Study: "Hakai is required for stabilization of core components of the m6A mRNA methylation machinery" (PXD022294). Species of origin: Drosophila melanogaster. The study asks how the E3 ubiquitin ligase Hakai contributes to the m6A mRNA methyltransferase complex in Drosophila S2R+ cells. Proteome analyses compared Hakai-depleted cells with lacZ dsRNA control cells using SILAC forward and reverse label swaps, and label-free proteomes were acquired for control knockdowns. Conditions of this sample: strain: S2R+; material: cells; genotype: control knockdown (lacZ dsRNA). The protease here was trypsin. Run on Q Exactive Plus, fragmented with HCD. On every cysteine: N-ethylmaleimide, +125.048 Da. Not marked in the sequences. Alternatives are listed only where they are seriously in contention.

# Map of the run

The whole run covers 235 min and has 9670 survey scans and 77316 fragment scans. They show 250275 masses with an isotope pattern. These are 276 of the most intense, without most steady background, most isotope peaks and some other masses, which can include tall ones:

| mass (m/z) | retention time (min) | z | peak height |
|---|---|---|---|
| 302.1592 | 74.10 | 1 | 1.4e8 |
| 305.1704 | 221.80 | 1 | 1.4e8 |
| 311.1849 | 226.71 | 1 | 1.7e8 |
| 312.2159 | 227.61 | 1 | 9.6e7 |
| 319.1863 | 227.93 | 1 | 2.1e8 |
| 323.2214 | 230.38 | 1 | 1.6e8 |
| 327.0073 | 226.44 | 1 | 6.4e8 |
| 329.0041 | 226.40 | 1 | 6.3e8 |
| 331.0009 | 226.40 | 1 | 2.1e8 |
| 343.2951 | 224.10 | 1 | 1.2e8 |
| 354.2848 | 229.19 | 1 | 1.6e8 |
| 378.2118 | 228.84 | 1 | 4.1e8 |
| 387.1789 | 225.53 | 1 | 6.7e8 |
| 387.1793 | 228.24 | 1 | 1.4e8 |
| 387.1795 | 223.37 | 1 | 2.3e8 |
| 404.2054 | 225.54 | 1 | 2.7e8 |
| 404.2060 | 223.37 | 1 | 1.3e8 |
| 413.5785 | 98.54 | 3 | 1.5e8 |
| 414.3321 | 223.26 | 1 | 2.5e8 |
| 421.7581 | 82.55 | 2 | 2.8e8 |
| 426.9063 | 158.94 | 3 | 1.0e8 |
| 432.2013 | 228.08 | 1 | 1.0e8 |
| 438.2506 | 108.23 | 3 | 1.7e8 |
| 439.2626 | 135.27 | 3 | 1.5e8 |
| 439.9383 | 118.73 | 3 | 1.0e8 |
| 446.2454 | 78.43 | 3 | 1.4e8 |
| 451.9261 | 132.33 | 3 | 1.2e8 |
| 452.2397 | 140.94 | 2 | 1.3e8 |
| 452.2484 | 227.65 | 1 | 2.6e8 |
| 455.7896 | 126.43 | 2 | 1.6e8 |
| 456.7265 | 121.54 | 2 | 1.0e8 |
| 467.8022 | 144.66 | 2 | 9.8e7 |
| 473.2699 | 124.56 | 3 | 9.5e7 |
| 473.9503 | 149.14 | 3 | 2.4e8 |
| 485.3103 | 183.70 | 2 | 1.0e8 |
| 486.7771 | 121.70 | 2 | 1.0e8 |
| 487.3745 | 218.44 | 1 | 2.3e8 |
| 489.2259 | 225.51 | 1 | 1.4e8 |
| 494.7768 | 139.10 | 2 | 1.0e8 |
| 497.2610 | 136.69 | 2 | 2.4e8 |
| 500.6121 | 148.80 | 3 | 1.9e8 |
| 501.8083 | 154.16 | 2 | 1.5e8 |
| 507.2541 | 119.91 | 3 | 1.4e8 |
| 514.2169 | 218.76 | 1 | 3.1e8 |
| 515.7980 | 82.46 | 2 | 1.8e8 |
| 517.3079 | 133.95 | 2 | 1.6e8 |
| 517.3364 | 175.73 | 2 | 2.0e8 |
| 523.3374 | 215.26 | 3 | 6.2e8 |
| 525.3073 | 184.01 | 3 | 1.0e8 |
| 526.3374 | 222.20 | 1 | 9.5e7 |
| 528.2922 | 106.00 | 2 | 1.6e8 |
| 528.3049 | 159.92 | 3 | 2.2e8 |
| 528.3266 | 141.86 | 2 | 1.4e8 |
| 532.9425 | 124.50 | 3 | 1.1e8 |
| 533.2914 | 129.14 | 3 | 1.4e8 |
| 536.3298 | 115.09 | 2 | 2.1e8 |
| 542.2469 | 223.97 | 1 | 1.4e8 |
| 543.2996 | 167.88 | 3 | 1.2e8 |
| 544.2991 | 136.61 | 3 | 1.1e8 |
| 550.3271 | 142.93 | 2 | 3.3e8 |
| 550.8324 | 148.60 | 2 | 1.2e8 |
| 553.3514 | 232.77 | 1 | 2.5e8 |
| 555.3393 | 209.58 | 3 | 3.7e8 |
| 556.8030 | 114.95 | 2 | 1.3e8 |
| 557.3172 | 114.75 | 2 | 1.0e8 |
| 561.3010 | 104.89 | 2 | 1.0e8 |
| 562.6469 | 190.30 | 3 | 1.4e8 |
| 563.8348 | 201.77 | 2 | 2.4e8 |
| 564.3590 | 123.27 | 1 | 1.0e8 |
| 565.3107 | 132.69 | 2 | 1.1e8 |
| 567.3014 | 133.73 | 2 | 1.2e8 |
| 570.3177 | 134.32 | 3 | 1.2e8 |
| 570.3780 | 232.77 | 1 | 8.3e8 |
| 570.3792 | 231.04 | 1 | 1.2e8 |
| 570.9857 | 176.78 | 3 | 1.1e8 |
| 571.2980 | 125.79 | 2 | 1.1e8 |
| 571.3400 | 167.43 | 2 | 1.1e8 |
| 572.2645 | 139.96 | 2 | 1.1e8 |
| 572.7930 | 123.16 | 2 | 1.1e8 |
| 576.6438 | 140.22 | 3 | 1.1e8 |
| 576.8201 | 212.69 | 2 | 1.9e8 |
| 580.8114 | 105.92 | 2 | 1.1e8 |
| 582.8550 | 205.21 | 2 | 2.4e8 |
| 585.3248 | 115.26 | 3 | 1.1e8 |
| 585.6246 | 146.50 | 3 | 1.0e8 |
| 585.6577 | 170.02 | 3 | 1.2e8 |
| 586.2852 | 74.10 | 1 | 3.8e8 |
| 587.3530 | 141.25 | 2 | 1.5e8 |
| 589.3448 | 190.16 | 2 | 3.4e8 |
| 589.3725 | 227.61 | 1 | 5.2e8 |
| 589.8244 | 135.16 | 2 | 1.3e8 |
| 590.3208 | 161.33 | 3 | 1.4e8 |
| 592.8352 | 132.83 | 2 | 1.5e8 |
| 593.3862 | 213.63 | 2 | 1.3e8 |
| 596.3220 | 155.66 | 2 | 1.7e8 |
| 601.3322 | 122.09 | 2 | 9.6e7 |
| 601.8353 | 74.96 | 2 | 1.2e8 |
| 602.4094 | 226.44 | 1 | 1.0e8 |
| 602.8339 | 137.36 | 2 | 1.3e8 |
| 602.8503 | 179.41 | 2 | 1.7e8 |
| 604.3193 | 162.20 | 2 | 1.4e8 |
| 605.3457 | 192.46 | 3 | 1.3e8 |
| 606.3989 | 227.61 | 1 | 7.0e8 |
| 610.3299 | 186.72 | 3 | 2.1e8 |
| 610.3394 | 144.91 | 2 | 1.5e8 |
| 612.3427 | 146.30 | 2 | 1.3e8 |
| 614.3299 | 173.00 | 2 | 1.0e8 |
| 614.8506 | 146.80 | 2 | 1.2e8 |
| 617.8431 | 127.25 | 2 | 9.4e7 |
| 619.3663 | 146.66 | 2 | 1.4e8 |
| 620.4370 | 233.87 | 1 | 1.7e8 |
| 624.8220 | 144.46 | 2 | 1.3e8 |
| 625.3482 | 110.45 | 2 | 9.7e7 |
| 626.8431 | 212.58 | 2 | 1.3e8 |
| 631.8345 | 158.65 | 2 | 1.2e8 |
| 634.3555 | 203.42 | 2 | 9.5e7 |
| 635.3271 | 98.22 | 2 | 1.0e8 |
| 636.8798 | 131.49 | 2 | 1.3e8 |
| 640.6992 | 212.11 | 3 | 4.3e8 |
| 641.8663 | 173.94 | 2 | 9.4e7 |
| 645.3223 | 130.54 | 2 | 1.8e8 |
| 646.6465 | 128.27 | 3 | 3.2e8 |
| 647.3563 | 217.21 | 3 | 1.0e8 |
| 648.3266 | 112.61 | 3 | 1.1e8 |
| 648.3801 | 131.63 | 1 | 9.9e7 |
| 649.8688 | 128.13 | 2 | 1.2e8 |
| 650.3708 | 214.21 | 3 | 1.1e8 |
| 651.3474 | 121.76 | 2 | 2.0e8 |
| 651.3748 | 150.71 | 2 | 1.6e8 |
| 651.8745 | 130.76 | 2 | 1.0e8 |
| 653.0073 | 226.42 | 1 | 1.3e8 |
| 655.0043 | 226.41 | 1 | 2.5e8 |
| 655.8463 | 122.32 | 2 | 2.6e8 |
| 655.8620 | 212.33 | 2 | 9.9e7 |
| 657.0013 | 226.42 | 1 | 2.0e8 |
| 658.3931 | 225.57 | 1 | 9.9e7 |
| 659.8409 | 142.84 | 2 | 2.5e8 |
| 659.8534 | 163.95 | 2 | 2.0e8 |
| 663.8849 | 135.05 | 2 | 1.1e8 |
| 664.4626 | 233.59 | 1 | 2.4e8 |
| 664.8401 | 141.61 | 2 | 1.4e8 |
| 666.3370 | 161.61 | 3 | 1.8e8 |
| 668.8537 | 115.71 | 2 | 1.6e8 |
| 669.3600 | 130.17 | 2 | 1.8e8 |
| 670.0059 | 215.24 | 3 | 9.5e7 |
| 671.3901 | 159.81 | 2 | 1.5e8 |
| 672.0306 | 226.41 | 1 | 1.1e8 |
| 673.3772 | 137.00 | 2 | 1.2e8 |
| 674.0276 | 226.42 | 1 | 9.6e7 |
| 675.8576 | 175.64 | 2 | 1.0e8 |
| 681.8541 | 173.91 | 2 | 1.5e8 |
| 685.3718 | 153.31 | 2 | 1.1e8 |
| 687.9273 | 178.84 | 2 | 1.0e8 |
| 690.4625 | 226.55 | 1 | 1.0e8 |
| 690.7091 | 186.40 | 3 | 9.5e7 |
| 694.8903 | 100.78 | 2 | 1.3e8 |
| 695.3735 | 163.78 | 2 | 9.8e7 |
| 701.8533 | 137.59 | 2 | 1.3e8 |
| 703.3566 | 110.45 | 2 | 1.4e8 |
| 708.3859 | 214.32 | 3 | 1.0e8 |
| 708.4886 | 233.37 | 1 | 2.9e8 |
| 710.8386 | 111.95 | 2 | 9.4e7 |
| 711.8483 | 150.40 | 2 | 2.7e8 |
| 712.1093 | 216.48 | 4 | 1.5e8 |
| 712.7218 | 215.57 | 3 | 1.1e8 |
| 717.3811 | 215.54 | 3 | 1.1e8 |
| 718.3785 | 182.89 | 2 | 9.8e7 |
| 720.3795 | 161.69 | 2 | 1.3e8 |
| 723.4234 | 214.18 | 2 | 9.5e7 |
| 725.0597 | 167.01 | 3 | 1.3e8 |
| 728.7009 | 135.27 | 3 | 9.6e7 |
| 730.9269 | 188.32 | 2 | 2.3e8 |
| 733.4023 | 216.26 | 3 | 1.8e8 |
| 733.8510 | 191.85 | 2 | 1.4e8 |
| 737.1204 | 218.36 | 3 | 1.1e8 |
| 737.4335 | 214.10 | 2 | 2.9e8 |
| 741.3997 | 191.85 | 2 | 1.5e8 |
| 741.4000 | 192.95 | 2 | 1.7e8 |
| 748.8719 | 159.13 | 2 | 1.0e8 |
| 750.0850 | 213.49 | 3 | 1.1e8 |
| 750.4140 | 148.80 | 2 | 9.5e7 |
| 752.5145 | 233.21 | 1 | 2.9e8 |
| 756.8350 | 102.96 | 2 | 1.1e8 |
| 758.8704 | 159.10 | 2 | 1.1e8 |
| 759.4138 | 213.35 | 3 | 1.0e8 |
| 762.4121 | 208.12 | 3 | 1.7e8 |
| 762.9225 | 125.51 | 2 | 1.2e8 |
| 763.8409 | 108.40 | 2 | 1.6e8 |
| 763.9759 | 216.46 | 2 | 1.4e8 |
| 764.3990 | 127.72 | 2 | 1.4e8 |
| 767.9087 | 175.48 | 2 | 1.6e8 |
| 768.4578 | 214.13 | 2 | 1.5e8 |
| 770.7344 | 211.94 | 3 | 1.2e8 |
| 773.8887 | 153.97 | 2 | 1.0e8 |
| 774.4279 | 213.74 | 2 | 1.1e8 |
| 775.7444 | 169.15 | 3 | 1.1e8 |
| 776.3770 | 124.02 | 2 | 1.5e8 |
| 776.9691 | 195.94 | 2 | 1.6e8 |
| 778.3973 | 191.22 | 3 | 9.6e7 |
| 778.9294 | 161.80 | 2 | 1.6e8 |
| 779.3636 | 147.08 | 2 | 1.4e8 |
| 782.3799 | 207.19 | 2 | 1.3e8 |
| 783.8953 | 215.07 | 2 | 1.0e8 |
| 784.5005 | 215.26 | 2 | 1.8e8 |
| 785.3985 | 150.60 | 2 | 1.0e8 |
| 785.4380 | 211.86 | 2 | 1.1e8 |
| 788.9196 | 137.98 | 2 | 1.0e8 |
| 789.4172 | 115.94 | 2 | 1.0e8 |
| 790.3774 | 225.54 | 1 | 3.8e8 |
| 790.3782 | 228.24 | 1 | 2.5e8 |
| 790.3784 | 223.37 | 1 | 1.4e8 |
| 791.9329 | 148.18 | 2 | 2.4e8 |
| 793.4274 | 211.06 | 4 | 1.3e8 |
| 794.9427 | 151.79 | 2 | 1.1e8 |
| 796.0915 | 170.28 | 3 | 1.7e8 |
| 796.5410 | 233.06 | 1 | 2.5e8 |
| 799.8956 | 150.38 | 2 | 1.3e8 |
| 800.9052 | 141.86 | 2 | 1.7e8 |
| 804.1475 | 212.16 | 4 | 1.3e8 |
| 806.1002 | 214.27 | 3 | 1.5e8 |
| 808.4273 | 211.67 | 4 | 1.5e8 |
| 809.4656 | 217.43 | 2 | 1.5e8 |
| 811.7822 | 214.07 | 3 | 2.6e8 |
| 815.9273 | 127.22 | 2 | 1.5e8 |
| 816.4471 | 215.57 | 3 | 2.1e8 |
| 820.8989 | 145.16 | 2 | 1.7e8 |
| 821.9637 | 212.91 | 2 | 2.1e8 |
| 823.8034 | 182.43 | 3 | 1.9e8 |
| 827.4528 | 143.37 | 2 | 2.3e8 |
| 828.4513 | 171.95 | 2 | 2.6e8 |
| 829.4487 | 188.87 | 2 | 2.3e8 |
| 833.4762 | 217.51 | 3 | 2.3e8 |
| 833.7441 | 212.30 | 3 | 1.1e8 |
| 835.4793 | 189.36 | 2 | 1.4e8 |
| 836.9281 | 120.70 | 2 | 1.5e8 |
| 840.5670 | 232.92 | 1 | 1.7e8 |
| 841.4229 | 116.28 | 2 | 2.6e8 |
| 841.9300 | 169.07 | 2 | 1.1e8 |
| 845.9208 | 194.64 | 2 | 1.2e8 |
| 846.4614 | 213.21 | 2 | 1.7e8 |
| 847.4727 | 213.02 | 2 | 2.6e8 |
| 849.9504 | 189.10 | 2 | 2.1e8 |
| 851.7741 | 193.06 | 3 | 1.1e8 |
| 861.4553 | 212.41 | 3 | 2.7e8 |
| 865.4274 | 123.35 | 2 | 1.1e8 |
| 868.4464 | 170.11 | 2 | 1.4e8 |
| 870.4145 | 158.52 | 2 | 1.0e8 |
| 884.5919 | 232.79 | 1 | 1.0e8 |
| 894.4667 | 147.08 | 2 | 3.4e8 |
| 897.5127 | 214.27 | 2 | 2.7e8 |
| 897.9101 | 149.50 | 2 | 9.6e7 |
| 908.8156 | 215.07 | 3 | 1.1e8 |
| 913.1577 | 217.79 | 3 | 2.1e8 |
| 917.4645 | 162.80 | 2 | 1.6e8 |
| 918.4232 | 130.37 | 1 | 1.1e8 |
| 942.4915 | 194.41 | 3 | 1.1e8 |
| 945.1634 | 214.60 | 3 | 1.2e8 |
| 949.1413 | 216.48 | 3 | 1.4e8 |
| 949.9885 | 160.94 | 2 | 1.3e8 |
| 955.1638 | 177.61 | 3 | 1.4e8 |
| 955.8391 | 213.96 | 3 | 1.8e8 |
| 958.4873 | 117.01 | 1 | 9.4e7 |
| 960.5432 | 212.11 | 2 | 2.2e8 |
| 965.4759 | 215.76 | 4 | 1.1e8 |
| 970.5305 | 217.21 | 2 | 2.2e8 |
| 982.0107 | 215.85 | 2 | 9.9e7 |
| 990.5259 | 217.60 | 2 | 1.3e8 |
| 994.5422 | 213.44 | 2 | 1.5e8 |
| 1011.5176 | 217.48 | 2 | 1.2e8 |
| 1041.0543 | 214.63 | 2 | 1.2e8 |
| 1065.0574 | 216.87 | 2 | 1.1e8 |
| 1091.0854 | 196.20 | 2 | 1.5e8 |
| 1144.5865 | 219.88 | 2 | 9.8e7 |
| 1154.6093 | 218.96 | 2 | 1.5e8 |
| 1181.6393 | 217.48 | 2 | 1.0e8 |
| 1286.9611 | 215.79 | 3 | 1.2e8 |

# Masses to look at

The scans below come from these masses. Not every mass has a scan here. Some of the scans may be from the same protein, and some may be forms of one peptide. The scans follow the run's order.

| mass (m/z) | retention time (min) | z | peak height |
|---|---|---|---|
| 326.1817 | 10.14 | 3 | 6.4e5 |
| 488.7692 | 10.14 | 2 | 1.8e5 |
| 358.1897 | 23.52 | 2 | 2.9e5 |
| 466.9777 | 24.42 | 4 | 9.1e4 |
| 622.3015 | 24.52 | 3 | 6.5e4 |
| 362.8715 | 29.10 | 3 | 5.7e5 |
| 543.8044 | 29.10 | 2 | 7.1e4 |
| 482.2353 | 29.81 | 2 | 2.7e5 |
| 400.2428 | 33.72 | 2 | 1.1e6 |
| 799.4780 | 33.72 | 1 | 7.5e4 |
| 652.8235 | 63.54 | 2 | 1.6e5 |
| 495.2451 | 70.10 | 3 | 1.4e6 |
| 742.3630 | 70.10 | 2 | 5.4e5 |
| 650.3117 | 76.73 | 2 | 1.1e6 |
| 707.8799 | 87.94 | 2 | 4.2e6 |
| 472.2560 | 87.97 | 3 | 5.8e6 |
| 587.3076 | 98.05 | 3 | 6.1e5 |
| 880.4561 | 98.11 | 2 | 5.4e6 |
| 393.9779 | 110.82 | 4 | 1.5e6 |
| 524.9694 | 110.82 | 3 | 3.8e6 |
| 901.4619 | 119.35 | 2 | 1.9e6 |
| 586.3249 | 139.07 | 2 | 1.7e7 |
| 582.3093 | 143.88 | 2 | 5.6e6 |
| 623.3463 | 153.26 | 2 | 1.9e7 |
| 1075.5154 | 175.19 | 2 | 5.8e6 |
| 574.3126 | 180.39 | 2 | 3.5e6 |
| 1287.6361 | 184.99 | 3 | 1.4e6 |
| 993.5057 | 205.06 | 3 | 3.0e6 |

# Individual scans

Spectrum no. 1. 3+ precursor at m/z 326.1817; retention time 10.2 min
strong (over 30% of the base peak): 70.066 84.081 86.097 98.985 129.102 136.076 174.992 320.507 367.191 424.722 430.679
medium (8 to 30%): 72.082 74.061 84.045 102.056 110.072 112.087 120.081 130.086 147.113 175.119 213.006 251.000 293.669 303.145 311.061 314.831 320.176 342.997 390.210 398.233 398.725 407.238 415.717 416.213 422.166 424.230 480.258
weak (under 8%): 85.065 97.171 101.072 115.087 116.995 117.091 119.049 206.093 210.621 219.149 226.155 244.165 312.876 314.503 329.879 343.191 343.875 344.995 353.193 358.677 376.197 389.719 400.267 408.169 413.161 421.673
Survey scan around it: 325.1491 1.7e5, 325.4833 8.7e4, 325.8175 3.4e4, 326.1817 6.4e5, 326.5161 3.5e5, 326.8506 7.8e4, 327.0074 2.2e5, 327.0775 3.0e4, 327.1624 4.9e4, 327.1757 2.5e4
Proposed peptide: YRQERPK, probability 99%
From: Pre-mRNA-processing factor 6 (Prp6, Q9VVU6)
Ions assigned:
imm. P: 70.066
y1++: 74.061
imm. E-H2O: 84.045
imm. K-NH3: 84.081
imm. Q: 101.072
imm. E: 102.056
imm. R-NH3: 112.087
y1-H2O+: 129.102
y1-NH3+: 130.086
imm. Y: 136.076
y1+: 147.113
y2-H2O+: 226.155
y2+: 244.165
b2-NH3+: 303.145
precursor-NH3+++: 320.507
b5-NH3++: 358.677
b5++: 367.191
y6-H2O++: 398.233
y6-NH3++: 398.725
y3+: 400.267
y6++: 407.238
b6++: 415.717

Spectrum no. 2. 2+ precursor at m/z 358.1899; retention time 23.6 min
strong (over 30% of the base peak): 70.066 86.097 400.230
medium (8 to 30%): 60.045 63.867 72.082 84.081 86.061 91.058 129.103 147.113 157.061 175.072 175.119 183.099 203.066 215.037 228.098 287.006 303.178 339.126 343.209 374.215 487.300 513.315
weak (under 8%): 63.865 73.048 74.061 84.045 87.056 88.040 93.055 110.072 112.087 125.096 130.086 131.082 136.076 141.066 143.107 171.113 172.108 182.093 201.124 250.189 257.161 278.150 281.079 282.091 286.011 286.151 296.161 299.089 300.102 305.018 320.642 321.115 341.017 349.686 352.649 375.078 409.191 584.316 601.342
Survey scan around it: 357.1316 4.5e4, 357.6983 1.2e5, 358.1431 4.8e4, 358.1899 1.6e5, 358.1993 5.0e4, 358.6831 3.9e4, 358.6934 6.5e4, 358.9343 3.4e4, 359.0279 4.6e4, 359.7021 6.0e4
Proposed peptide: SDIGPAR, probability 95%
From: Pre-mRNA-processing factor 6 (Prp6, Q9VVU6)
Ions assigned:
a1+: 60.045
imm. P: 70.066
imm. L/I: 86.097
imm. D: 88.040
imm. R-NH3: 112.087
a2+: 175.072
y1+: 175.119
b2+: 203.066
y5++: 257.161
y3+: 343.209
y4+: 400.230
y5+: 513.315

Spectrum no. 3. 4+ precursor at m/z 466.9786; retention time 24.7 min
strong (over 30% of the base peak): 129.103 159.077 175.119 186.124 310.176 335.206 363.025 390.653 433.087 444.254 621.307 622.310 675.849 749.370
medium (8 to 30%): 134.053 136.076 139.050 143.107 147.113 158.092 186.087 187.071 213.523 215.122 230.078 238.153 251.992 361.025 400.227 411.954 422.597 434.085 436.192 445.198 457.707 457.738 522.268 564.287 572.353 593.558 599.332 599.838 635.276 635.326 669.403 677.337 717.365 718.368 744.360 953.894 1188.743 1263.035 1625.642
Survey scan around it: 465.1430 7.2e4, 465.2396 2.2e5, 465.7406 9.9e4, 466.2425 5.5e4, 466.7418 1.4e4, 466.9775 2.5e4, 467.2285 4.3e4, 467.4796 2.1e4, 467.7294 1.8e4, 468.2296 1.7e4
Proposed peptide: DANDVSDDRHAPPATKR, probability 90%
From: Pre-mRNA-processing factor 6 (Prp6, Q9VVU6)
Ions assigned:
y1-NH3+: 158.092
a2+: 159.077
y1+: 175.119
b2+: 187.071
y4++: 238.153
y6++: 335.206
y14+++: 522.268
y5+: 572.353
y6+: 669.403
y12++: 675.849

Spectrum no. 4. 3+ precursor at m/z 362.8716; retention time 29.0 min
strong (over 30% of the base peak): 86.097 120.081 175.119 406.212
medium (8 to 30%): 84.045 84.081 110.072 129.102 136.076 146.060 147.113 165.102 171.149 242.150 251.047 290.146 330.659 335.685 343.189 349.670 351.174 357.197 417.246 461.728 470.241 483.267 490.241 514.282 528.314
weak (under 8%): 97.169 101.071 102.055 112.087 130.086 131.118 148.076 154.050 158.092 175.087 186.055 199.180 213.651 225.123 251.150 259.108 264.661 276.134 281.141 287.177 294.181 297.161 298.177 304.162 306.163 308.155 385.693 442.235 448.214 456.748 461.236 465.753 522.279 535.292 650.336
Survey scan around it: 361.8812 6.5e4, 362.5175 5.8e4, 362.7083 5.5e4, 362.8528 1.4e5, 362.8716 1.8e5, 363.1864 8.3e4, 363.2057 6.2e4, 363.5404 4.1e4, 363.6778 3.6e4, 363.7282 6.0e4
Proposed peptide: RLREDLER, probability 99%
From: Pre-mRNA-processing factor 6 (Prp6, Q9VVU6)
Ions assigned:
imm. E-H2O: 84.045
imm. L/I: 86.097
imm. E: 102.055
imm. R-NH3: 112.087
y1-NH3+: 158.092
y1+: 175.119
b3++: 213.651
y2+: 304.162
b5++: 335.685
precursor-NH3+++: 357.197
y3+: 417.246
b7++: 456.748
y7++: 465.753

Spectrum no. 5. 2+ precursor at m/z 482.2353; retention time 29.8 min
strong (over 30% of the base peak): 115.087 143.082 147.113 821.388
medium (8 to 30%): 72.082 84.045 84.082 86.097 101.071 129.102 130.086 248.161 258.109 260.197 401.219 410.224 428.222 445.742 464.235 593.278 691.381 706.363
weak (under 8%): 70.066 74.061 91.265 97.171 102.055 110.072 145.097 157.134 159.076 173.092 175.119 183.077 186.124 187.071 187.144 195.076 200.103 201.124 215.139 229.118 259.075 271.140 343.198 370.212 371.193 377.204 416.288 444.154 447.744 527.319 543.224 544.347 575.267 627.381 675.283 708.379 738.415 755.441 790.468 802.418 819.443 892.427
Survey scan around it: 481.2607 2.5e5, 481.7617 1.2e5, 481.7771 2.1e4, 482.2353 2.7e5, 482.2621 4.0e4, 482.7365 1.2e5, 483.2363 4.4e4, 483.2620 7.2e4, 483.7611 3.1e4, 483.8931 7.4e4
Proposed peptide: AADLESETK, probability 99%
From: Pre-mRNA-processing factor 6 (Prp6, Q9VVU6)
Ions assigned:
imm. T: 74.061
imm. E-H2O: 84.045
imm. K-NH3: 84.082
imm. L/I: 86.097
imm. E: 102.055
a2+: 115.087
y1-H2O+: 129.102
y1-NH3+: 130.086
b2+: 143.082
y1+: 147.113
internal AD-CO: 159.076
internal AD: 187.071
internal DL-CO: 201.124
internal DL: 229.118
y2+: 248.161
b3+: 258.109
a4+: 343.198
b4+: 371.193
y3+: 377.204
y4+: 464.235
y5-H2O+: 575.267
y5+: 593.278
y6+: 706.363
y7+: 821.388
y8+: 892.427
Looks chimeric with: AAQM(ox)QGVLK/2 at m/z 481.26, with y2+ 260.197, b3+ 271.140, y4+ 416.288, y5+ 544.347, y6+ 691.381, y7+ 819.443

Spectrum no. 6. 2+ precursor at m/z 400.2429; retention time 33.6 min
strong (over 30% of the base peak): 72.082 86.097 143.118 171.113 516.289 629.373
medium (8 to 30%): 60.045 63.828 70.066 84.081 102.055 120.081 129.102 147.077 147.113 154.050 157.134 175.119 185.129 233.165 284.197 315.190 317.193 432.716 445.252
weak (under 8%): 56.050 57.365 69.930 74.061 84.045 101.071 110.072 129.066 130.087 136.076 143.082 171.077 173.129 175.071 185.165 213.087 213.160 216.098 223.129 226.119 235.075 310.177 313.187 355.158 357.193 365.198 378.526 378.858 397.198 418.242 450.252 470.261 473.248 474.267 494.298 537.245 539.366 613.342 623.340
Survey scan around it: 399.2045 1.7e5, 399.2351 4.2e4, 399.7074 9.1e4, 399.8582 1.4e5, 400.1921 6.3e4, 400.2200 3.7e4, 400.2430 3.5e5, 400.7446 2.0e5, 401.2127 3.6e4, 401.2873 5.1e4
Proposed peptide: AVIAQAAR, probability 95%
From: Pre-mRNA-processing factor 6 (Prp6, Q9VVU6)
Ions assigned:
imm. V: 72.082
imm. Q-NH3: 84.045
imm. L/I: 86.097
imm. Q: 101.071
internal AA: 143.082
a2+: 143.118
internal IA-CO: 157.134
b2+: 171.113
y1+: 175.119
internal IA: 185.129
internal VI-CO: 185.165
internal VI: 213.160
y4++: 223.129
b3+: 284.197
internal IAQ: 313.187
y6++: 315.190
y3+: 317.193
y4+: 445.252
y5+: 516.289
y6+: 629.373

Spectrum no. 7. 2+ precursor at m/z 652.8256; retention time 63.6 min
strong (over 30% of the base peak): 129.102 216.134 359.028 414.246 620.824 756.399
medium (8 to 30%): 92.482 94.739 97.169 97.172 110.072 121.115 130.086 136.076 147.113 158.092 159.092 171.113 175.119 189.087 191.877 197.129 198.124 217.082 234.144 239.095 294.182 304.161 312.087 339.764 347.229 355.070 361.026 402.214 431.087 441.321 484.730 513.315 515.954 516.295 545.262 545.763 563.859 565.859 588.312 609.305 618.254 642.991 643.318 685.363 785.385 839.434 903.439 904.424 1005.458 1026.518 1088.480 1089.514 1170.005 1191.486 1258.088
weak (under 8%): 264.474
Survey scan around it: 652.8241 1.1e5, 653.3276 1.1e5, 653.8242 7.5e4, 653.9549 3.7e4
Proposed peptide: SKWM(ox)AGDVPAAR, probability 99%
From: Pre-mRNA-processing factor 6 (Prp6, Q9VVU6)
Ions assigned:
y1-NH3+: 158.092
imm. W: 159.092
y1+: 175.119
b2-H2O+: 198.124
b2+: 216.134
b3+: 402.214
y4+: 414.246
y5+: 513.315
y10++: 545.262
y10++ isotope: 545.763
y11++: 609.305
precursor-CH4SO++: 620.824
y7+: 685.363
y8+: 756.399
y9-CH4SO+: 839.434
y9+: 903.439
y10+: 1089.514

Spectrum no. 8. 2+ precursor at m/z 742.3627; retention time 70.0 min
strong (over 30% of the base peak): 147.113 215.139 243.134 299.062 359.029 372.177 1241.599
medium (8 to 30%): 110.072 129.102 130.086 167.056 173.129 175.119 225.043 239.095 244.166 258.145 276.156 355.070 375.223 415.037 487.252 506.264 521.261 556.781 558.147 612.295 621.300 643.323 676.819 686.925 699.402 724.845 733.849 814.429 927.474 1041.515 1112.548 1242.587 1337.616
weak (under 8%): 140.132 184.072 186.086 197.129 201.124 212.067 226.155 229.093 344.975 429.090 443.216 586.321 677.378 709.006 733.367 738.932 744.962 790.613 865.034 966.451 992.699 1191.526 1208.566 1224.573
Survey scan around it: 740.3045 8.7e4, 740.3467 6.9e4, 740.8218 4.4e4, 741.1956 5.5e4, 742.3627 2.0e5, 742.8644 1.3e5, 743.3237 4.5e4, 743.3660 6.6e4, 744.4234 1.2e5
Proposed peptide: LEEANGNIHMVEK, probability 99%
From: Pre-mRNA-processing factor 6 (Prp6, Q9VVU6)
Ions assigned:
imm. H: 110.072
y1-H2O+: 129.102
y1-NH3+: 130.086
y1+: 147.113
internal AN: 186.086
a2+: 215.139
b2+: 243.134
y2-H2O+: 258.145
y2+: 276.156
b3+: 372.177
y3+: 375.223
b4+: 443.216
y4+: 506.264
y9++: 521.261
y10++: 556.781
y11-H2O++: 612.295
y11++: 621.300
y5+: 643.323
y12-H2O++: 676.819
precursor-H2O++: 733.367
precursor-NH3++: 733.849
y8+: 927.474
y9+: 1041.515
y10+: 1112.548
b11+: 1208.566
y11-NH3+: 1224.573
y11+: 1241.599
b12+: 1337.616

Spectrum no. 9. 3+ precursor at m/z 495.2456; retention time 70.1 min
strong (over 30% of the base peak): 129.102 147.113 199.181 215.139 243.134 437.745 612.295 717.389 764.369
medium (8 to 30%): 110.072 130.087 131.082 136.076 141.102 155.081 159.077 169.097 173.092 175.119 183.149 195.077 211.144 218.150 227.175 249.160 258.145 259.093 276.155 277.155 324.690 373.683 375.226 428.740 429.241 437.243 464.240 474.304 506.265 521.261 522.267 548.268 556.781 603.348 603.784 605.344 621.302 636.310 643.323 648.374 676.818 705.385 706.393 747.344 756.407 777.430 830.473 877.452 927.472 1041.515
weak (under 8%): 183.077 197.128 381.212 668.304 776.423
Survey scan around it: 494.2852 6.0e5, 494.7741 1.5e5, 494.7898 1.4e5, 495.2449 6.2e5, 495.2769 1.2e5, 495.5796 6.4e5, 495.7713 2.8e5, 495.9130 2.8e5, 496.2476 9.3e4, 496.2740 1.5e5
The same neutral mass as scan 8, at another charge and at about the same time. The peaks in common include that scan's y3+, y4+, y5+, y8+, y9+, y9++, y10++ and y11++.
Proposed peptide: LEEANGNIHMVEK, probability 99%
From: Pre-mRNA-processing factor 6 (Prp6, Q9VVU6)
Ions assigned:
imm. H: 110.072
y1-H2O+: 129.102
y1-NH3+: 130.087
y1+: 147.113
a2+: 215.139
b2+: 243.134
y2-H2O+: 258.145
internal EE: 259.093
y2+: 276.155
y3+: 375.226
y8++: 464.240
y4+: 506.265
y9++: 521.261
y10-NH3++: 548.268
y10++: 556.781
y11-H2O++: 612.295
y11++: 621.302
y5+: 643.323
y12-H2O++: 676.818
y6+: 756.407
y8+: 927.472
y9+: 1041.515

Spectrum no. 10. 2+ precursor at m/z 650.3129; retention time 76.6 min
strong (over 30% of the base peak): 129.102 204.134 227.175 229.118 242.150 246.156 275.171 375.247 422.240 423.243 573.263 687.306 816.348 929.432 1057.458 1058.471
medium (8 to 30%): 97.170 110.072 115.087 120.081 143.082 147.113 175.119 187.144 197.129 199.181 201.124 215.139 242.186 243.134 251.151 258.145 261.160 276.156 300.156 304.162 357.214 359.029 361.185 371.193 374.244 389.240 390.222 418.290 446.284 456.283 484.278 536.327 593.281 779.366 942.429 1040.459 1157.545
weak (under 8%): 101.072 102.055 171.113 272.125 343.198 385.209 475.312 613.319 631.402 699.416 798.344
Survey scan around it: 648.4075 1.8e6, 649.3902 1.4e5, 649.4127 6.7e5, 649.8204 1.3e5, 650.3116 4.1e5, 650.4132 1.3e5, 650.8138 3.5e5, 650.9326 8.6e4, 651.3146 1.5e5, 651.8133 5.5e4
Proposed peptide: AAVELENPDDAR, probability 99%
From: Pre-mRNA-processing factor 6 (Prp6, Q9VVU6)
Ions assigned:
imm. E: 102.055
a2+: 115.087
b2+: 143.082
y1+: 175.119
b3+: 242.150
y2+: 246.156
internal AVE: 300.156
a4+: 343.198
y3+: 361.185
b4+: 371.193
a5+: 456.283
b5+: 484.278
y5+: 573.263
b6+: 613.319
y6+: 687.306
y7-H2O+: 798.344
y7+: 816.348
y8+: 929.432
y9-H2O+: 1040.459
y9+: 1058.471
y10+: 1157.545

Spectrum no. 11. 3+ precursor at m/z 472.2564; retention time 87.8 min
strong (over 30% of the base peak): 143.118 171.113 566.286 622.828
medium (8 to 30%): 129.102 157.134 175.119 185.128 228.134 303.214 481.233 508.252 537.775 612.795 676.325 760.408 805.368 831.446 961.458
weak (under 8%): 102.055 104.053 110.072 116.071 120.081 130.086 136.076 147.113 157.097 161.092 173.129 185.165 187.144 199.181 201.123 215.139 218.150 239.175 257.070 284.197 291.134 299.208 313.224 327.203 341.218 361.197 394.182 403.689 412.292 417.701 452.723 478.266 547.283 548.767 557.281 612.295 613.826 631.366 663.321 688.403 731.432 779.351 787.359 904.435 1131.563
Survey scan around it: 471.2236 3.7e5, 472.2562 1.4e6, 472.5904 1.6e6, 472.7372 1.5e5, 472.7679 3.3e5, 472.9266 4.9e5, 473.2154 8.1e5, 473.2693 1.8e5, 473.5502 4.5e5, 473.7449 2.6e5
Proposed peptide: AVIGIGVEEEDRK, probability 99%
From: Pre-mRNA-processing factor 6 (Prp6, Q9VVU6)
Ions assigned:
imm. E: 102.055
y1-H2O+: 129.102
y1-NH3+: 130.086
a2+: 143.118
y1+: 147.113
internal GV: 157.097
b2+: 171.113
internal GIG: 228.134
b3+: 284.197
y2+: 303.214
a4+: 313.224
internal GIGV: 327.203
b4+: 341.218
y6-H2O++: 394.182
y7++: 452.723
y8++: 481.233
y9++: 537.775
y4+: 547.283
y10-H2O++: 557.281
y10++: 566.286
y11-H2O++: 613.826
y11++: 622.828
y5+: 676.325
y6-H2O+: 787.359
y6+: 805.368
y7+: 904.435
y8+: 961.458
y10+: 1131.563

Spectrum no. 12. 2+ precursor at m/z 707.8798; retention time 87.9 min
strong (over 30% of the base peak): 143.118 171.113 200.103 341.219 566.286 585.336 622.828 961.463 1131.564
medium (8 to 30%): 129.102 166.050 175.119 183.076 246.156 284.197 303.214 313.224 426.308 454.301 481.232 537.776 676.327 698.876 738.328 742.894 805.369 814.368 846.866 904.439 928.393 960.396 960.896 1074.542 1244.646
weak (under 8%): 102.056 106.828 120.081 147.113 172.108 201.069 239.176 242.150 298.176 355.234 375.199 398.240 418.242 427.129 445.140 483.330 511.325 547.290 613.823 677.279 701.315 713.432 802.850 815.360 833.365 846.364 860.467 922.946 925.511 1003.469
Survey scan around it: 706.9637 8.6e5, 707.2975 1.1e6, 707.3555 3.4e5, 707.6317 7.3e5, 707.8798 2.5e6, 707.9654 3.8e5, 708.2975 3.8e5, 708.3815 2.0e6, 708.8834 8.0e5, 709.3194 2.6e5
Same neutral mass as scan 11, at another charge and at about the same time. Shared peaks include scan 11's y6+, y7+, y8+, y8++, y9++, y10+, y10++ and y11++.
Proposed peptide: AVIGIGVEEEDRK, probability 99%
From: Pre-mRNA-processing factor 6 (Prp6, Q9VVU6)
Ions assigned:
imm. E: 102.056
y1-H2O+: 129.102
a2+: 143.118
y1+: 147.113
b2+: 171.113
b3+: 284.197
y2+: 303.214
a4+: 313.224
b4+: 341.219
y3+: 418.242
a5+: 426.308
b5+: 454.301
y8++: 481.232
a6+: 483.330
b6+: 511.325
y9++: 537.776
y10++: 566.286
y11-H2O++: 613.823
y11++: 622.828
y5+: 676.327
precursor-H2O++: 698.876
y6+: 805.369
y7+: 904.439
y8+: 961.463
y9+: 1074.542
y10+: 1131.564
y11+: 1244.646
Looks chimeric with: AQCSECEEEM(ox)KPIEAR/3 at m/z 706.96, with y1+ 175.119, b2+ 200.103, y2+ 246.156, y3+ 375.199, y5+ 585.336, y6+ 713.432, y7+ 860.467

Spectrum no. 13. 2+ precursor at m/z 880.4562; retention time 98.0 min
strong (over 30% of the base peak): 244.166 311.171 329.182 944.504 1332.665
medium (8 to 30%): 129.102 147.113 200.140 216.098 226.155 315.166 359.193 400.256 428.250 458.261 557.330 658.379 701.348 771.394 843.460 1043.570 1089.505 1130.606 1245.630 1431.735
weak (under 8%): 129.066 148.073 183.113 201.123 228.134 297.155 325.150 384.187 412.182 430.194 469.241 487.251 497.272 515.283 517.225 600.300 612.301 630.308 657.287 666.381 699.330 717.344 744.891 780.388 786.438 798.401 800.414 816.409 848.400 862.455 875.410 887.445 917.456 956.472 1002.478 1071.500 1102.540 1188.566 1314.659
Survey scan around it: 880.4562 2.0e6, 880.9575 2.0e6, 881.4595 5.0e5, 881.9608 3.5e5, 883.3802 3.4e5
Proposed peptide: LSQVSDSVTGQTVVDPK, probability 99%
From: Pre-mRNA-processing factor 6 (Prp6, Q9VVU6)
Ions assigned:
y1-H2O+: 129.102
y1+: 147.113
b2-H2O+: 183.113
internal QV-CO: 200.140
b2+: 201.123
internal SQ: 216.098
y2-H2O+: 226.155
internal QV: 228.134
y2+: 244.166
internal SQV-H2O: 297.155
b3-H2O+: 311.171
internal SQV: 315.166
b3+: 329.182
y3+: 359.193
a4+: 400.256
b4+: 428.250
internal QVSD: 430.194
y4+: 458.261
b5-H2O+: 497.272
b5+: 515.283
y5+: 557.330
b6-H2O+: 612.301
b6+: 630.308
y6+: 658.379
b7-H2O+: 699.330
b7+: 717.344
y15-H2O++: 771.394
y7+: 786.438
b8-H2O+: 798.401
b8+: 816.409
y8+: 843.460
b9+: 917.456
y9+: 944.504
b10-H2O+: 956.472
y10+: 1043.570
b11+: 1102.540
y11+: 1130.606
y12+: 1245.630
y13-H2O+: 1314.659
y13+: 1332.665
y14+: 1431.735

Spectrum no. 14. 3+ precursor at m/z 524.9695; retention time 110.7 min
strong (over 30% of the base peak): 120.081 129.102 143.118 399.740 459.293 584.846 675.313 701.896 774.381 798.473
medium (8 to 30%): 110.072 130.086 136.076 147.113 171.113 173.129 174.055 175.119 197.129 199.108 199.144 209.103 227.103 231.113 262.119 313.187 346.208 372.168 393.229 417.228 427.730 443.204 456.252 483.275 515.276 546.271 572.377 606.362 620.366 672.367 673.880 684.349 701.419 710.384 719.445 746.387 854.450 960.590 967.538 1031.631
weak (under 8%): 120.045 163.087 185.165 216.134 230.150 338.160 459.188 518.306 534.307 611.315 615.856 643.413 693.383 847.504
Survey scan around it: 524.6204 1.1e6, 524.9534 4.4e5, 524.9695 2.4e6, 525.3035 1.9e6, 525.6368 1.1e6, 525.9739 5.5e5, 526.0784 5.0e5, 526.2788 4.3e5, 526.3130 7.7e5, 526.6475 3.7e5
Proposed peptide: AVYAHALQIFPSKK, probability 99%
From: Pre-mRNA-processing factor 6 (Prp6, Q9VVU6)
Ions assigned:
imm. H: 110.072
imm. F: 120.081
y1-H2O+: 129.102
y1-NH3+: 130.086
imm. Y: 136.076
a2+: 143.118
y1+: 147.113
b2+: 171.113
internal AH: 209.103
internal SK: 216.134
y4++: 230.150
internal ALQ: 313.187
internal YAH: 372.168
b8++: 427.730
internal YAHA: 443.204
y4+: 459.293
y10++: 584.846
y5+: 606.362
y11++: 620.366
y12-NH3++: 693.383
y12++: 701.896
y6+: 719.445
y7+: 847.504
b8+: 854.450
y8+: 960.590
b9+: 967.538
y9+: 1031.631

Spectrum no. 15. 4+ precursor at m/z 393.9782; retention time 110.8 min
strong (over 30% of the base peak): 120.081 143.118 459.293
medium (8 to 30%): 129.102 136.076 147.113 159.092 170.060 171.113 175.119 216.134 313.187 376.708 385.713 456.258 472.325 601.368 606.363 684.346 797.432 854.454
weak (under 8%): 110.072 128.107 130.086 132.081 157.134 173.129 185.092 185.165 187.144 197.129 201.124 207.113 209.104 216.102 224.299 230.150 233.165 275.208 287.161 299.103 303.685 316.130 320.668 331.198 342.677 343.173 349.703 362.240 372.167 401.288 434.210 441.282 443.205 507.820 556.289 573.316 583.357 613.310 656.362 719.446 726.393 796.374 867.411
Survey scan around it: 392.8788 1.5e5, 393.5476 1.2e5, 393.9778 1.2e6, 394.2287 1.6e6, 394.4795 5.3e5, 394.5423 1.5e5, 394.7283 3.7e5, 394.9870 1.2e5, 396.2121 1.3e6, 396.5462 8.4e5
Same neutral mass as scan 14, in a different charge state and at about the same time. Shared peaks include that scan's b2+, b8+, y1+, y4+, y4++, y5+ and y6+.
Proposed peptide: AVYAHALQIFPSKK, probability 99%
From: Pre-mRNA-processing factor 6 (Prp6, Q9VVU6)
Ions assigned:
imm. H: 110.072
imm. F: 120.081
y1-H2O+: 129.102
y1-NH3+: 130.086
imm. Y: 136.076
a2+: 143.118
y1+: 147.113
b2+: 171.113
internal PS: 185.092
internal AH: 209.104
internal SK: 216.134
y4++: 230.150
y2+: 275.208
y5++: 303.685
internal ALQ: 313.187
y3+: 362.240
internal YAH: 372.167
y4-H2O+: 441.282
internal YAHA: 443.205
y4+: 459.293
y5+: 606.363
b6+: 613.310
y6+: 719.446
b7+: 726.393
b8+: 854.454

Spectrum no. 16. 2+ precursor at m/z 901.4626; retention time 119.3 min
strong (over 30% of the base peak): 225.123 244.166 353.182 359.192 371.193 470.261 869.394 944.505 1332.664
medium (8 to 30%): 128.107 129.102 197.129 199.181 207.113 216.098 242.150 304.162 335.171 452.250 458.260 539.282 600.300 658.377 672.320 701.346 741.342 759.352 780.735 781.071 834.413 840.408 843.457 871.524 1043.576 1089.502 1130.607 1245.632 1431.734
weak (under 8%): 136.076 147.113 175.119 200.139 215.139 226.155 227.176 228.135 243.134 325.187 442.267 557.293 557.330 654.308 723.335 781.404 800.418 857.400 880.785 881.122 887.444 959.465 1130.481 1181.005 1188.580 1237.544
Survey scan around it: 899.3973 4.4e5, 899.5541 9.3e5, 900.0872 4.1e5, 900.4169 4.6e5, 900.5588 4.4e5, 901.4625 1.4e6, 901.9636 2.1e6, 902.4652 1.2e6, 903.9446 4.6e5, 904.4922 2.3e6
Against scan 13, this peptide measures about 42.01 Da heavier. Shared peaks include that scan's y6+, y8+, y9+, y10+, y11+, y12+, y13+ and y14+. Shifted by that mass: that scan's b2+ to 243.134, b3+ to 371.193, b4+ to 470.261, b5+ to 557.293, b6+ to 672.320.
Proposed peptide: (ac)-LSQVSDSVTGQTVVDPK, probability 80%
From: Pre-mRNA-processing factor 6 (Prp6, Q9VVU6), if the peptide is right
Ions assigned:
a1+: 128.107
y1-H2O+: 129.102
y1+: 147.113
internal QV-CO: 200.139
a2+: 215.139
internal SQ: 216.098
b2-H2O+: 225.123
y2-H2O+: 226.155
internal QV: 228.135
b2+: 243.134
y2+: 244.166
b3-H2O+: 353.182
y3+: 359.192
b3+: 371.193
a4+: 442.267
b4-H2O+: 452.250
y4+: 458.260
b4+: 470.261
b5-H2O+: 539.282
b5+: 557.293
y5+: 557.330
b6-H2O+: 654.308
y6+: 658.377
b6+: 672.320
b7-H2O+: 741.342
b7+: 759.352
b8-H2O+: 840.408
y8+: 843.457
y9+: 944.505
b9+: 959.465
y10+: 1043.576
y11+: 1130.607
y12+: 1245.632
y13+: 1332.664
y14+: 1431.734

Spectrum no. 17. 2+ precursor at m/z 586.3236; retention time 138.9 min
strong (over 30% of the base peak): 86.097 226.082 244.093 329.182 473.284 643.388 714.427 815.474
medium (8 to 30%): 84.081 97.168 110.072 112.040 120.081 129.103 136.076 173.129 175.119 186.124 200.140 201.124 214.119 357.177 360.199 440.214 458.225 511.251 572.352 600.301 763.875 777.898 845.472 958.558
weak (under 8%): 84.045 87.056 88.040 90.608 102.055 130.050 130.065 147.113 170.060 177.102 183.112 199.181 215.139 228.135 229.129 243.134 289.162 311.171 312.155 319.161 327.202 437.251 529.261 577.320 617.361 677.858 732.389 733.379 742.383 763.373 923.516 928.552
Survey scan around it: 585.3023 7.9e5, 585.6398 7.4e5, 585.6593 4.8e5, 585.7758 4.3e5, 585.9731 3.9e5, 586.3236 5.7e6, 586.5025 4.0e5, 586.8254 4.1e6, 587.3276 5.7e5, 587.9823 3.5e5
Proposed peptide: (ac)-SNITAAVIANR, probability 99%
From: Pre-mRNA-processing factor 6 (Prp6, Q9VVU6)
Ions assigned:
imm. L/I: 86.097
imm. N: 87.056
a1+: 102.055
b1+: 130.050
y1+: 175.119
internal NI-CO: 200.140
internal IT: 215.139
b2-H2O+: 226.082
internal NI: 228.135
b2+: 244.093
y2+: 289.162
a3+: 329.182
b3+: 357.177
y3+: 360.199
b4-H2O+: 440.214
b4+: 458.225
y4+: 473.284
b5-H2O+: 511.251
b5+: 529.261
y5+: 572.352
precursor-H2O++: 577.320
b6+: 600.301
y6+: 643.388
y7+: 714.427
y8+: 815.474
y9+: 928.552

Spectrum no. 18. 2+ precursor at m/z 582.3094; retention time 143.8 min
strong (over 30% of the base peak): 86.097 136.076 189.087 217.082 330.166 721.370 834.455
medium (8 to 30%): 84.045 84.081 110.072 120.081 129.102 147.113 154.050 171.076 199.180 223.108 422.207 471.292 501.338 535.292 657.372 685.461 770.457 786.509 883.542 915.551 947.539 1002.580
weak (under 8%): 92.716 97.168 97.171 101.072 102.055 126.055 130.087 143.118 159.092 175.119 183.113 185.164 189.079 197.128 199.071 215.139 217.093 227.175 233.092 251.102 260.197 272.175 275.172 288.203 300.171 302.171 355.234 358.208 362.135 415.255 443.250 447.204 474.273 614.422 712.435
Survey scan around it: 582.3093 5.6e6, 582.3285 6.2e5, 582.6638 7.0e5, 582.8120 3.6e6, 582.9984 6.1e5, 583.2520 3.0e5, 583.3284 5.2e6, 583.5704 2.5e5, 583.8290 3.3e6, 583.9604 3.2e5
Proposed peptide: SEILWLM(ox)GAK, probability 99%
From: Pre-mRNA-processing factor 6 (Prp6, Q9VVU6)
Ions assigned:
imm. E-H2O: 84.045
imm. K-NH3: 84.081
imm. L/I: 86.097
imm. E: 102.055
y1-H2O+: 129.102
y1-NH3+: 130.087
y1+: 147.113
imm. W: 159.092
a2+: 189.087
b2-H2O+: 199.071
internal IL-CO: 199.180
b2+: 217.082
internal IL: 227.175
internal LW-CO: 272.175
y3+: 275.172
internal LW: 300.171
a3+: 302.171
b3+: 330.166
y4-CH4SO+: 358.208
a4+: 415.255
y4+: 422.207
b4+: 443.250
internal WLM(ox): 447.204
y5-CH4SO+: 471.292
y8++: 474.273
y5+: 535.292
y6-CH4SO+: 657.372
y6+: 721.370
y7-CH4SO+: 770.457
y7+: 834.455
y8-CH4SO+: 883.542
y8+: 947.539

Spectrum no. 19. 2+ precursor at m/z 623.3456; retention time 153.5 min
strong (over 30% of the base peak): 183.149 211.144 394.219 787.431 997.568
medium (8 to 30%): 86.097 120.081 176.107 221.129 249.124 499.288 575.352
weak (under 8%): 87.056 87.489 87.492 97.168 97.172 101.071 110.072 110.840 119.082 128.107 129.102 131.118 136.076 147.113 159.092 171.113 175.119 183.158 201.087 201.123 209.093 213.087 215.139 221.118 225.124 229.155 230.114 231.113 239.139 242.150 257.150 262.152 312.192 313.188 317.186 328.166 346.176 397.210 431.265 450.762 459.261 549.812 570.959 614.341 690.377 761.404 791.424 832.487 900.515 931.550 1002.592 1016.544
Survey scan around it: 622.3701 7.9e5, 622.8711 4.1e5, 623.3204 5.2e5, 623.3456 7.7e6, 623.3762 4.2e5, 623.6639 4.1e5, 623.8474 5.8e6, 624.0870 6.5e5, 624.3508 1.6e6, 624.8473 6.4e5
Proposed peptide: FTPLPDSLISR, probability 99%
From: Pre-mRNA-processing factor 6 (Prp6, Q9VVU6)
Ions assigned:
imm. L/I: 86.097
imm. F: 120.081
y1+: 175.119
internal PL-CO: 183.149
internal SL: 201.123
internal PL: 211.144
internal PD: 213.087
a2+: 221.129
b2-H2O+: 231.113
b2+: 249.124
y2+: 262.152
internal TPL: 312.192
b3-H2O+: 328.166
b3+: 346.176
y7++: 394.219
a4+: 431.265
y8++: 450.762
b4+: 459.261
y9++: 499.288
y10++: 549.812
y5+: 575.352
precursor-H2O++: 614.341
y6+: 690.377
y7+: 787.431
y8+: 900.515
y9+: 997.568

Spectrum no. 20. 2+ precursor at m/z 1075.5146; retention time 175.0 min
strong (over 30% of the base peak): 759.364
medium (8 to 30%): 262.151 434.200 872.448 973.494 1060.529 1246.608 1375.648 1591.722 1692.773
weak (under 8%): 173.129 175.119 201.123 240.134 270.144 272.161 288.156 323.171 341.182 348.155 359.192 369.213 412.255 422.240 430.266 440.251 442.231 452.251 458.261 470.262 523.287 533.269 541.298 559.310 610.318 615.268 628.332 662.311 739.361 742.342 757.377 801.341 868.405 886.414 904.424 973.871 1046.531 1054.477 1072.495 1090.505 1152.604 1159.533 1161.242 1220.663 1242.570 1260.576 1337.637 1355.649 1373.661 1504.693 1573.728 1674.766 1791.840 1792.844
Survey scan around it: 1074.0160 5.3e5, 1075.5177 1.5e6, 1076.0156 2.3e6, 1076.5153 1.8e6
Proposed peptide: SLASVTSEEWSTIPEVGDSR, probability 99%
From: Pre-mRNA-processing factor 6 (Prp6, Q9VVU6)
Ions assigned:
a2+: 173.129
y1+: 175.119
b2+: 201.123
y2+: 262.151
internal SVT-H2O: 270.144
b3+: 272.161
internal SVT: 288.156
b4-H2O+: 341.182
b4+: 359.192
a5+: 430.266
y4+: 434.200
b5-H2O+: 440.251
b5+: 458.261
y5+: 533.269
b6-H2O+: 541.298
b6+: 559.310
b7-H2O+: 628.332
y6+: 662.311
y7-NH3+: 742.342
b8-H2O+: 757.377
y7+: 759.364
y8+: 872.448
b9-H2O+: 886.414
b9+: 904.424
y9+: 973.494
y10+: 1060.529
b10-H2O+: 1072.495
b10+: 1090.505
b11-H2O+: 1159.533
y11+: 1246.608
b12-H2O+: 1260.576
b13-H2O+: 1373.661
y12+: 1375.648
y13+: 1504.693
y14-H2O+: 1573.728
y14+: 1591.722
y15-H2O+: 1674.766
y15+: 1692.773
y16+: 1791.840
y16+ isotope: 1792.844

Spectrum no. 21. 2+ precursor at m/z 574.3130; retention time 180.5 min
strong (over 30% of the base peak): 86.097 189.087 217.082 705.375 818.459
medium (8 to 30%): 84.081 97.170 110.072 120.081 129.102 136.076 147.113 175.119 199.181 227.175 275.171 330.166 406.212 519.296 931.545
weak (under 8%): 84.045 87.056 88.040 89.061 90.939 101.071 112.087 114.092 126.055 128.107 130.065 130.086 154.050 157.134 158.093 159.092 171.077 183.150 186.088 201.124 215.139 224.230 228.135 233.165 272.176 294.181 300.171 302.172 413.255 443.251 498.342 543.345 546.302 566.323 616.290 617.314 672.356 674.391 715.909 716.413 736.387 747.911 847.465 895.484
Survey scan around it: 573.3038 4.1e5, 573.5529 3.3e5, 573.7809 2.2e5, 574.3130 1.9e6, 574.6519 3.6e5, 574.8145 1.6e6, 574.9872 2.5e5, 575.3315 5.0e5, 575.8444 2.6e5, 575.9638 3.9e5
Compared with scan 18, this peptide measures about 15.99 Da lighter. Recurring here: that scan's b2+, b3+, b4+, y1+ and y3+. Shifted by that mass: scan 18's y4+ to 406.212, y5+ to 519.296, y6+ to 705.375, y7+ to 818.459, y8+ to 931.545.
Proposed peptide: SEILWLMGAK, probability 99%
From: Pre-mRNA-processing factor 6 (Prp6, Q9VVU6)
Ions assigned:
imm. E-H2O: 84.045
imm. K-NH3: 84.081
imm. L/I: 86.097
y1-H2O+: 129.102
y1-NH3+: 130.086
y1+: 147.113
imm. W: 159.092
a2+: 189.087
internal IL-CO: 199.181
y2-NH3+: 201.124
b2+: 217.082
internal IL: 227.175
internal LW-CO: 272.176
y3+: 275.171
internal LW: 300.171
a3+: 302.172
b3+: 330.166
y4+: 406.212
internal ILW: 413.255
b4+: 443.251
y5+: 519.296
y6+: 705.375
y7+: 818.459
y8+: 931.545

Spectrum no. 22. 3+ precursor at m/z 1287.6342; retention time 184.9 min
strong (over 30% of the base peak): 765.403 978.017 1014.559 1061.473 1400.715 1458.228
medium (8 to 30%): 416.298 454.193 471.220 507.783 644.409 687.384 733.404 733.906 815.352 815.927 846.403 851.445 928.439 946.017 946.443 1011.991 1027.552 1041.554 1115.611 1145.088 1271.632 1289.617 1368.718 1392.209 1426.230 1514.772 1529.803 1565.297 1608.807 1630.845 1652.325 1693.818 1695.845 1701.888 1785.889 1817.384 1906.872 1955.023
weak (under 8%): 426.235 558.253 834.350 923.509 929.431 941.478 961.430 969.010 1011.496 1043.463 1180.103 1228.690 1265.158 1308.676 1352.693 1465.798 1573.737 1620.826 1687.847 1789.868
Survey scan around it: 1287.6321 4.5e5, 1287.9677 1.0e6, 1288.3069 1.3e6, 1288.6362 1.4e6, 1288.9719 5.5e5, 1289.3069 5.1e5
Proposed peptide: NLGGESSSTLDPSSGLASM(ox)VPGVATPGM(ox)LTPTGDLDLRK, probability 99%
From: Pre-mRNA-processing factor 6 (Prp6, Q9VVU6)
Ions assigned:
y3+: 416.298
internal PGVAT: 426.235
b5-NH3+: 454.193
b5+: 471.220
y9++: 507.783
b6+: 558.253
y5+: 644.409
y14-CH4SO++: 733.404
y14-CH4SO++ isotope: 733.906
y14++: 765.403
b9-H2O+: 815.352
y15++: 815.927
y16++: 851.445
b10-H2O+: 928.439
y19-CH4SO++: 946.017
b10+: 946.443
y19-H2O++: 969.010
y19++: 978.017
y9+: 1014.559
y20++: 1027.552
b11-H2O+: 1043.463
b11+: 1061.473
y10+: 1115.611
y23++: 1180.103
y11+: 1228.690
y25++: 1265.158
y26++: 1308.676
y28-CH4SO++: 1368.718
y28-NH3++: 1392.209
y28++: 1400.715
y29-CH4SO++: 1426.230
y29++: 1458.228
y14-CH4SO+: 1465.798
y30++: 1514.772
y14+: 1529.803
y31++: 1565.297
b17+: 1573.737
y32++: 1608.807
y15+: 1630.845
y33++: 1652.325
y34++: 1695.845
y16+: 1701.888
y37++: 1817.384
b20+: 1906.872
y19+: 1955.023

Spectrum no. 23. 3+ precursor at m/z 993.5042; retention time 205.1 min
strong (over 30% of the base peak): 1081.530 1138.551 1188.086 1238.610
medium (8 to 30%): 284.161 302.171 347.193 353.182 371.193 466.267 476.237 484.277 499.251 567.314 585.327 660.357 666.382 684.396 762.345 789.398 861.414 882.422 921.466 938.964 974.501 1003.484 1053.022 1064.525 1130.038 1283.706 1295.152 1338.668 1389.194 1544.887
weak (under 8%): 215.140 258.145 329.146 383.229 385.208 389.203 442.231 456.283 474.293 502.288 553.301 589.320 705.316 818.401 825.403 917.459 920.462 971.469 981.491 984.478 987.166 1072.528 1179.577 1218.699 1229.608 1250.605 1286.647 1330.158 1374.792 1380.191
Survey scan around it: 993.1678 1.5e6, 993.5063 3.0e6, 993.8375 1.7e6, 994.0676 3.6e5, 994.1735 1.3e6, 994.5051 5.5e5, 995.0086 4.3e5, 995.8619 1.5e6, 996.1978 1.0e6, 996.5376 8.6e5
Proposed peptide: SLTSLTVNGVEINRDQWFQEAIEAEK at M+1, probability 99%
From: Pre-mRNA-processing factor 6 (Prp6, Q9VVU6)
Ions assigned:
internal LT: 215.140
y2-H2O+: 258.145
b3-H2O+: 284.161
b3+: 302.171
internal QEA: 329.146
y3+: 347.193
b4-H2O+: 371.193
internal AIEA: 385.208
b4+: 389.203
internal QEAI: 442.231
a5+: 474.293
y4+: 476.237
b5-H2O+: 484.277
b5+: 502.288
b6-H2O+: 585.327
y5+: 589.320
y6+: 660.357
b7-H2O+: 684.396
y7+: 789.398
y13++: 825.403
y14++: 882.422
y8+: 917.459
y15++: 938.964
precursor-H2O+++: 987.166
y16++: 1003.484
y17++: 1053.022
y9+: 1064.525
y18-H2O++: 1072.528
y18++: 1081.530
y19-NH3++: 1130.038
y19++: 1138.551
y20-NH3++: 1179.577
y20++: 1188.086
y21-H2O++: 1229.608
y21++: 1238.610
y10+: 1250.605
y22-NH3++: 1286.647
y22++: 1295.152
y23-NH3++: 1330.158
y23++: 1338.668
y24-H2O++: 1380.191
y24++: 1389.194

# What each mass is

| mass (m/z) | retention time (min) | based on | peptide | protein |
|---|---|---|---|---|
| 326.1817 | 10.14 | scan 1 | YRQERPK | Prp6 |
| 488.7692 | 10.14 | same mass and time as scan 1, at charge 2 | YRQERPK | Prp6 |
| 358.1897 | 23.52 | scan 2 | SDIGPAR | Prp6 |
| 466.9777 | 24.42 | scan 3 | DANDVSDDRHAPPATKR | Prp6 |
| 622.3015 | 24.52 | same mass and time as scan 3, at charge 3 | DANDVSDDRHAPPATKR | Prp6 |
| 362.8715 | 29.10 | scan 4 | RLREDLER | Prp6 |
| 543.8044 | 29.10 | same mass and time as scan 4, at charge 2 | RLREDLER | Prp6 |
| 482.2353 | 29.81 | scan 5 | AADLESETK | Prp6 |
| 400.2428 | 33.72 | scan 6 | AVIAQAAR | Prp6 |
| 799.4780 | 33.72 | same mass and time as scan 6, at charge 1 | AVIAQAAR | Prp6 |
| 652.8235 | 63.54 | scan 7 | SKWM(ox)AGDVPAAR | Prp6 |
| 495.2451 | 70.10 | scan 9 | LEEANGNIHMVEK | Prp6 |
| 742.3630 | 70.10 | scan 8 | LEEANGNIHMVEK | Prp6 |
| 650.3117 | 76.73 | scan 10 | AAVELENPDDAR | Prp6 |
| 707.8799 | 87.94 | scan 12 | AVIGIGVEEEDRK | Prp6 |
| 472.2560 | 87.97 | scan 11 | AVIGIGVEEEDRK | Prp6 |
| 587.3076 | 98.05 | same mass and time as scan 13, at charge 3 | LSQVSDSVTGQTVVDPK | Prp6 |
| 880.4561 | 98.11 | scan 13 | LSQVSDSVTGQTVVDPK | Prp6 |
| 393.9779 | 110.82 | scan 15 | AVYAHALQIFPSKK | Prp6 |
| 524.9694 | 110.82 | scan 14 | AVYAHALQIFPSKK | Prp6 |
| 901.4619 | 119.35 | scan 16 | (ac)-LSQVSDSVTGQTVVDPK (uncertain) | Prp6, if the peptide is right |
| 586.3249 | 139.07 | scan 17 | (ac)-SNITAAVIANR | Prp6 |
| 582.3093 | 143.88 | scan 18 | SEILWLM(ox)GAK | Prp6 |
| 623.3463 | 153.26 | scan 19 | FTPLPDSLISR | Prp6 |
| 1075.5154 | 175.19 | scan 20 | SLASVTSEEWSTIPEVGDSR | Prp6 |
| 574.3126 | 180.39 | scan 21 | SEILWLMGAK | Prp6 |
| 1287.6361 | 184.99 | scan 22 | NLGGESSSTLDPSSGLASM(ox)VPGVATPGM(ox)LTPTGDLDLRK | Prp6 |
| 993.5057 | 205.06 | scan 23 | SLTSLTVNGVEINRDQWFQEAIEAEK at M+1 | Prp6 |

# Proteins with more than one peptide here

- Scans 1, 2, 3, 4, 5, 6, 7, 8, 9, 10, 11, 12, 13, 14, 15, 17, 18, 19, 20, 21, 22 and 23: 18 peptides of Pre-mRNA-processing factor 6 (Prp6, Q9VVU6). These scans cover residues 2-12, 41-64, 127-141, 152-171, 183-232, 245-261, 350-357, 369-377, 399-410, 463-475, 480-505, 518-530, 551-564 and 597-618 of its 931 residues. Scan 16 may belong here too.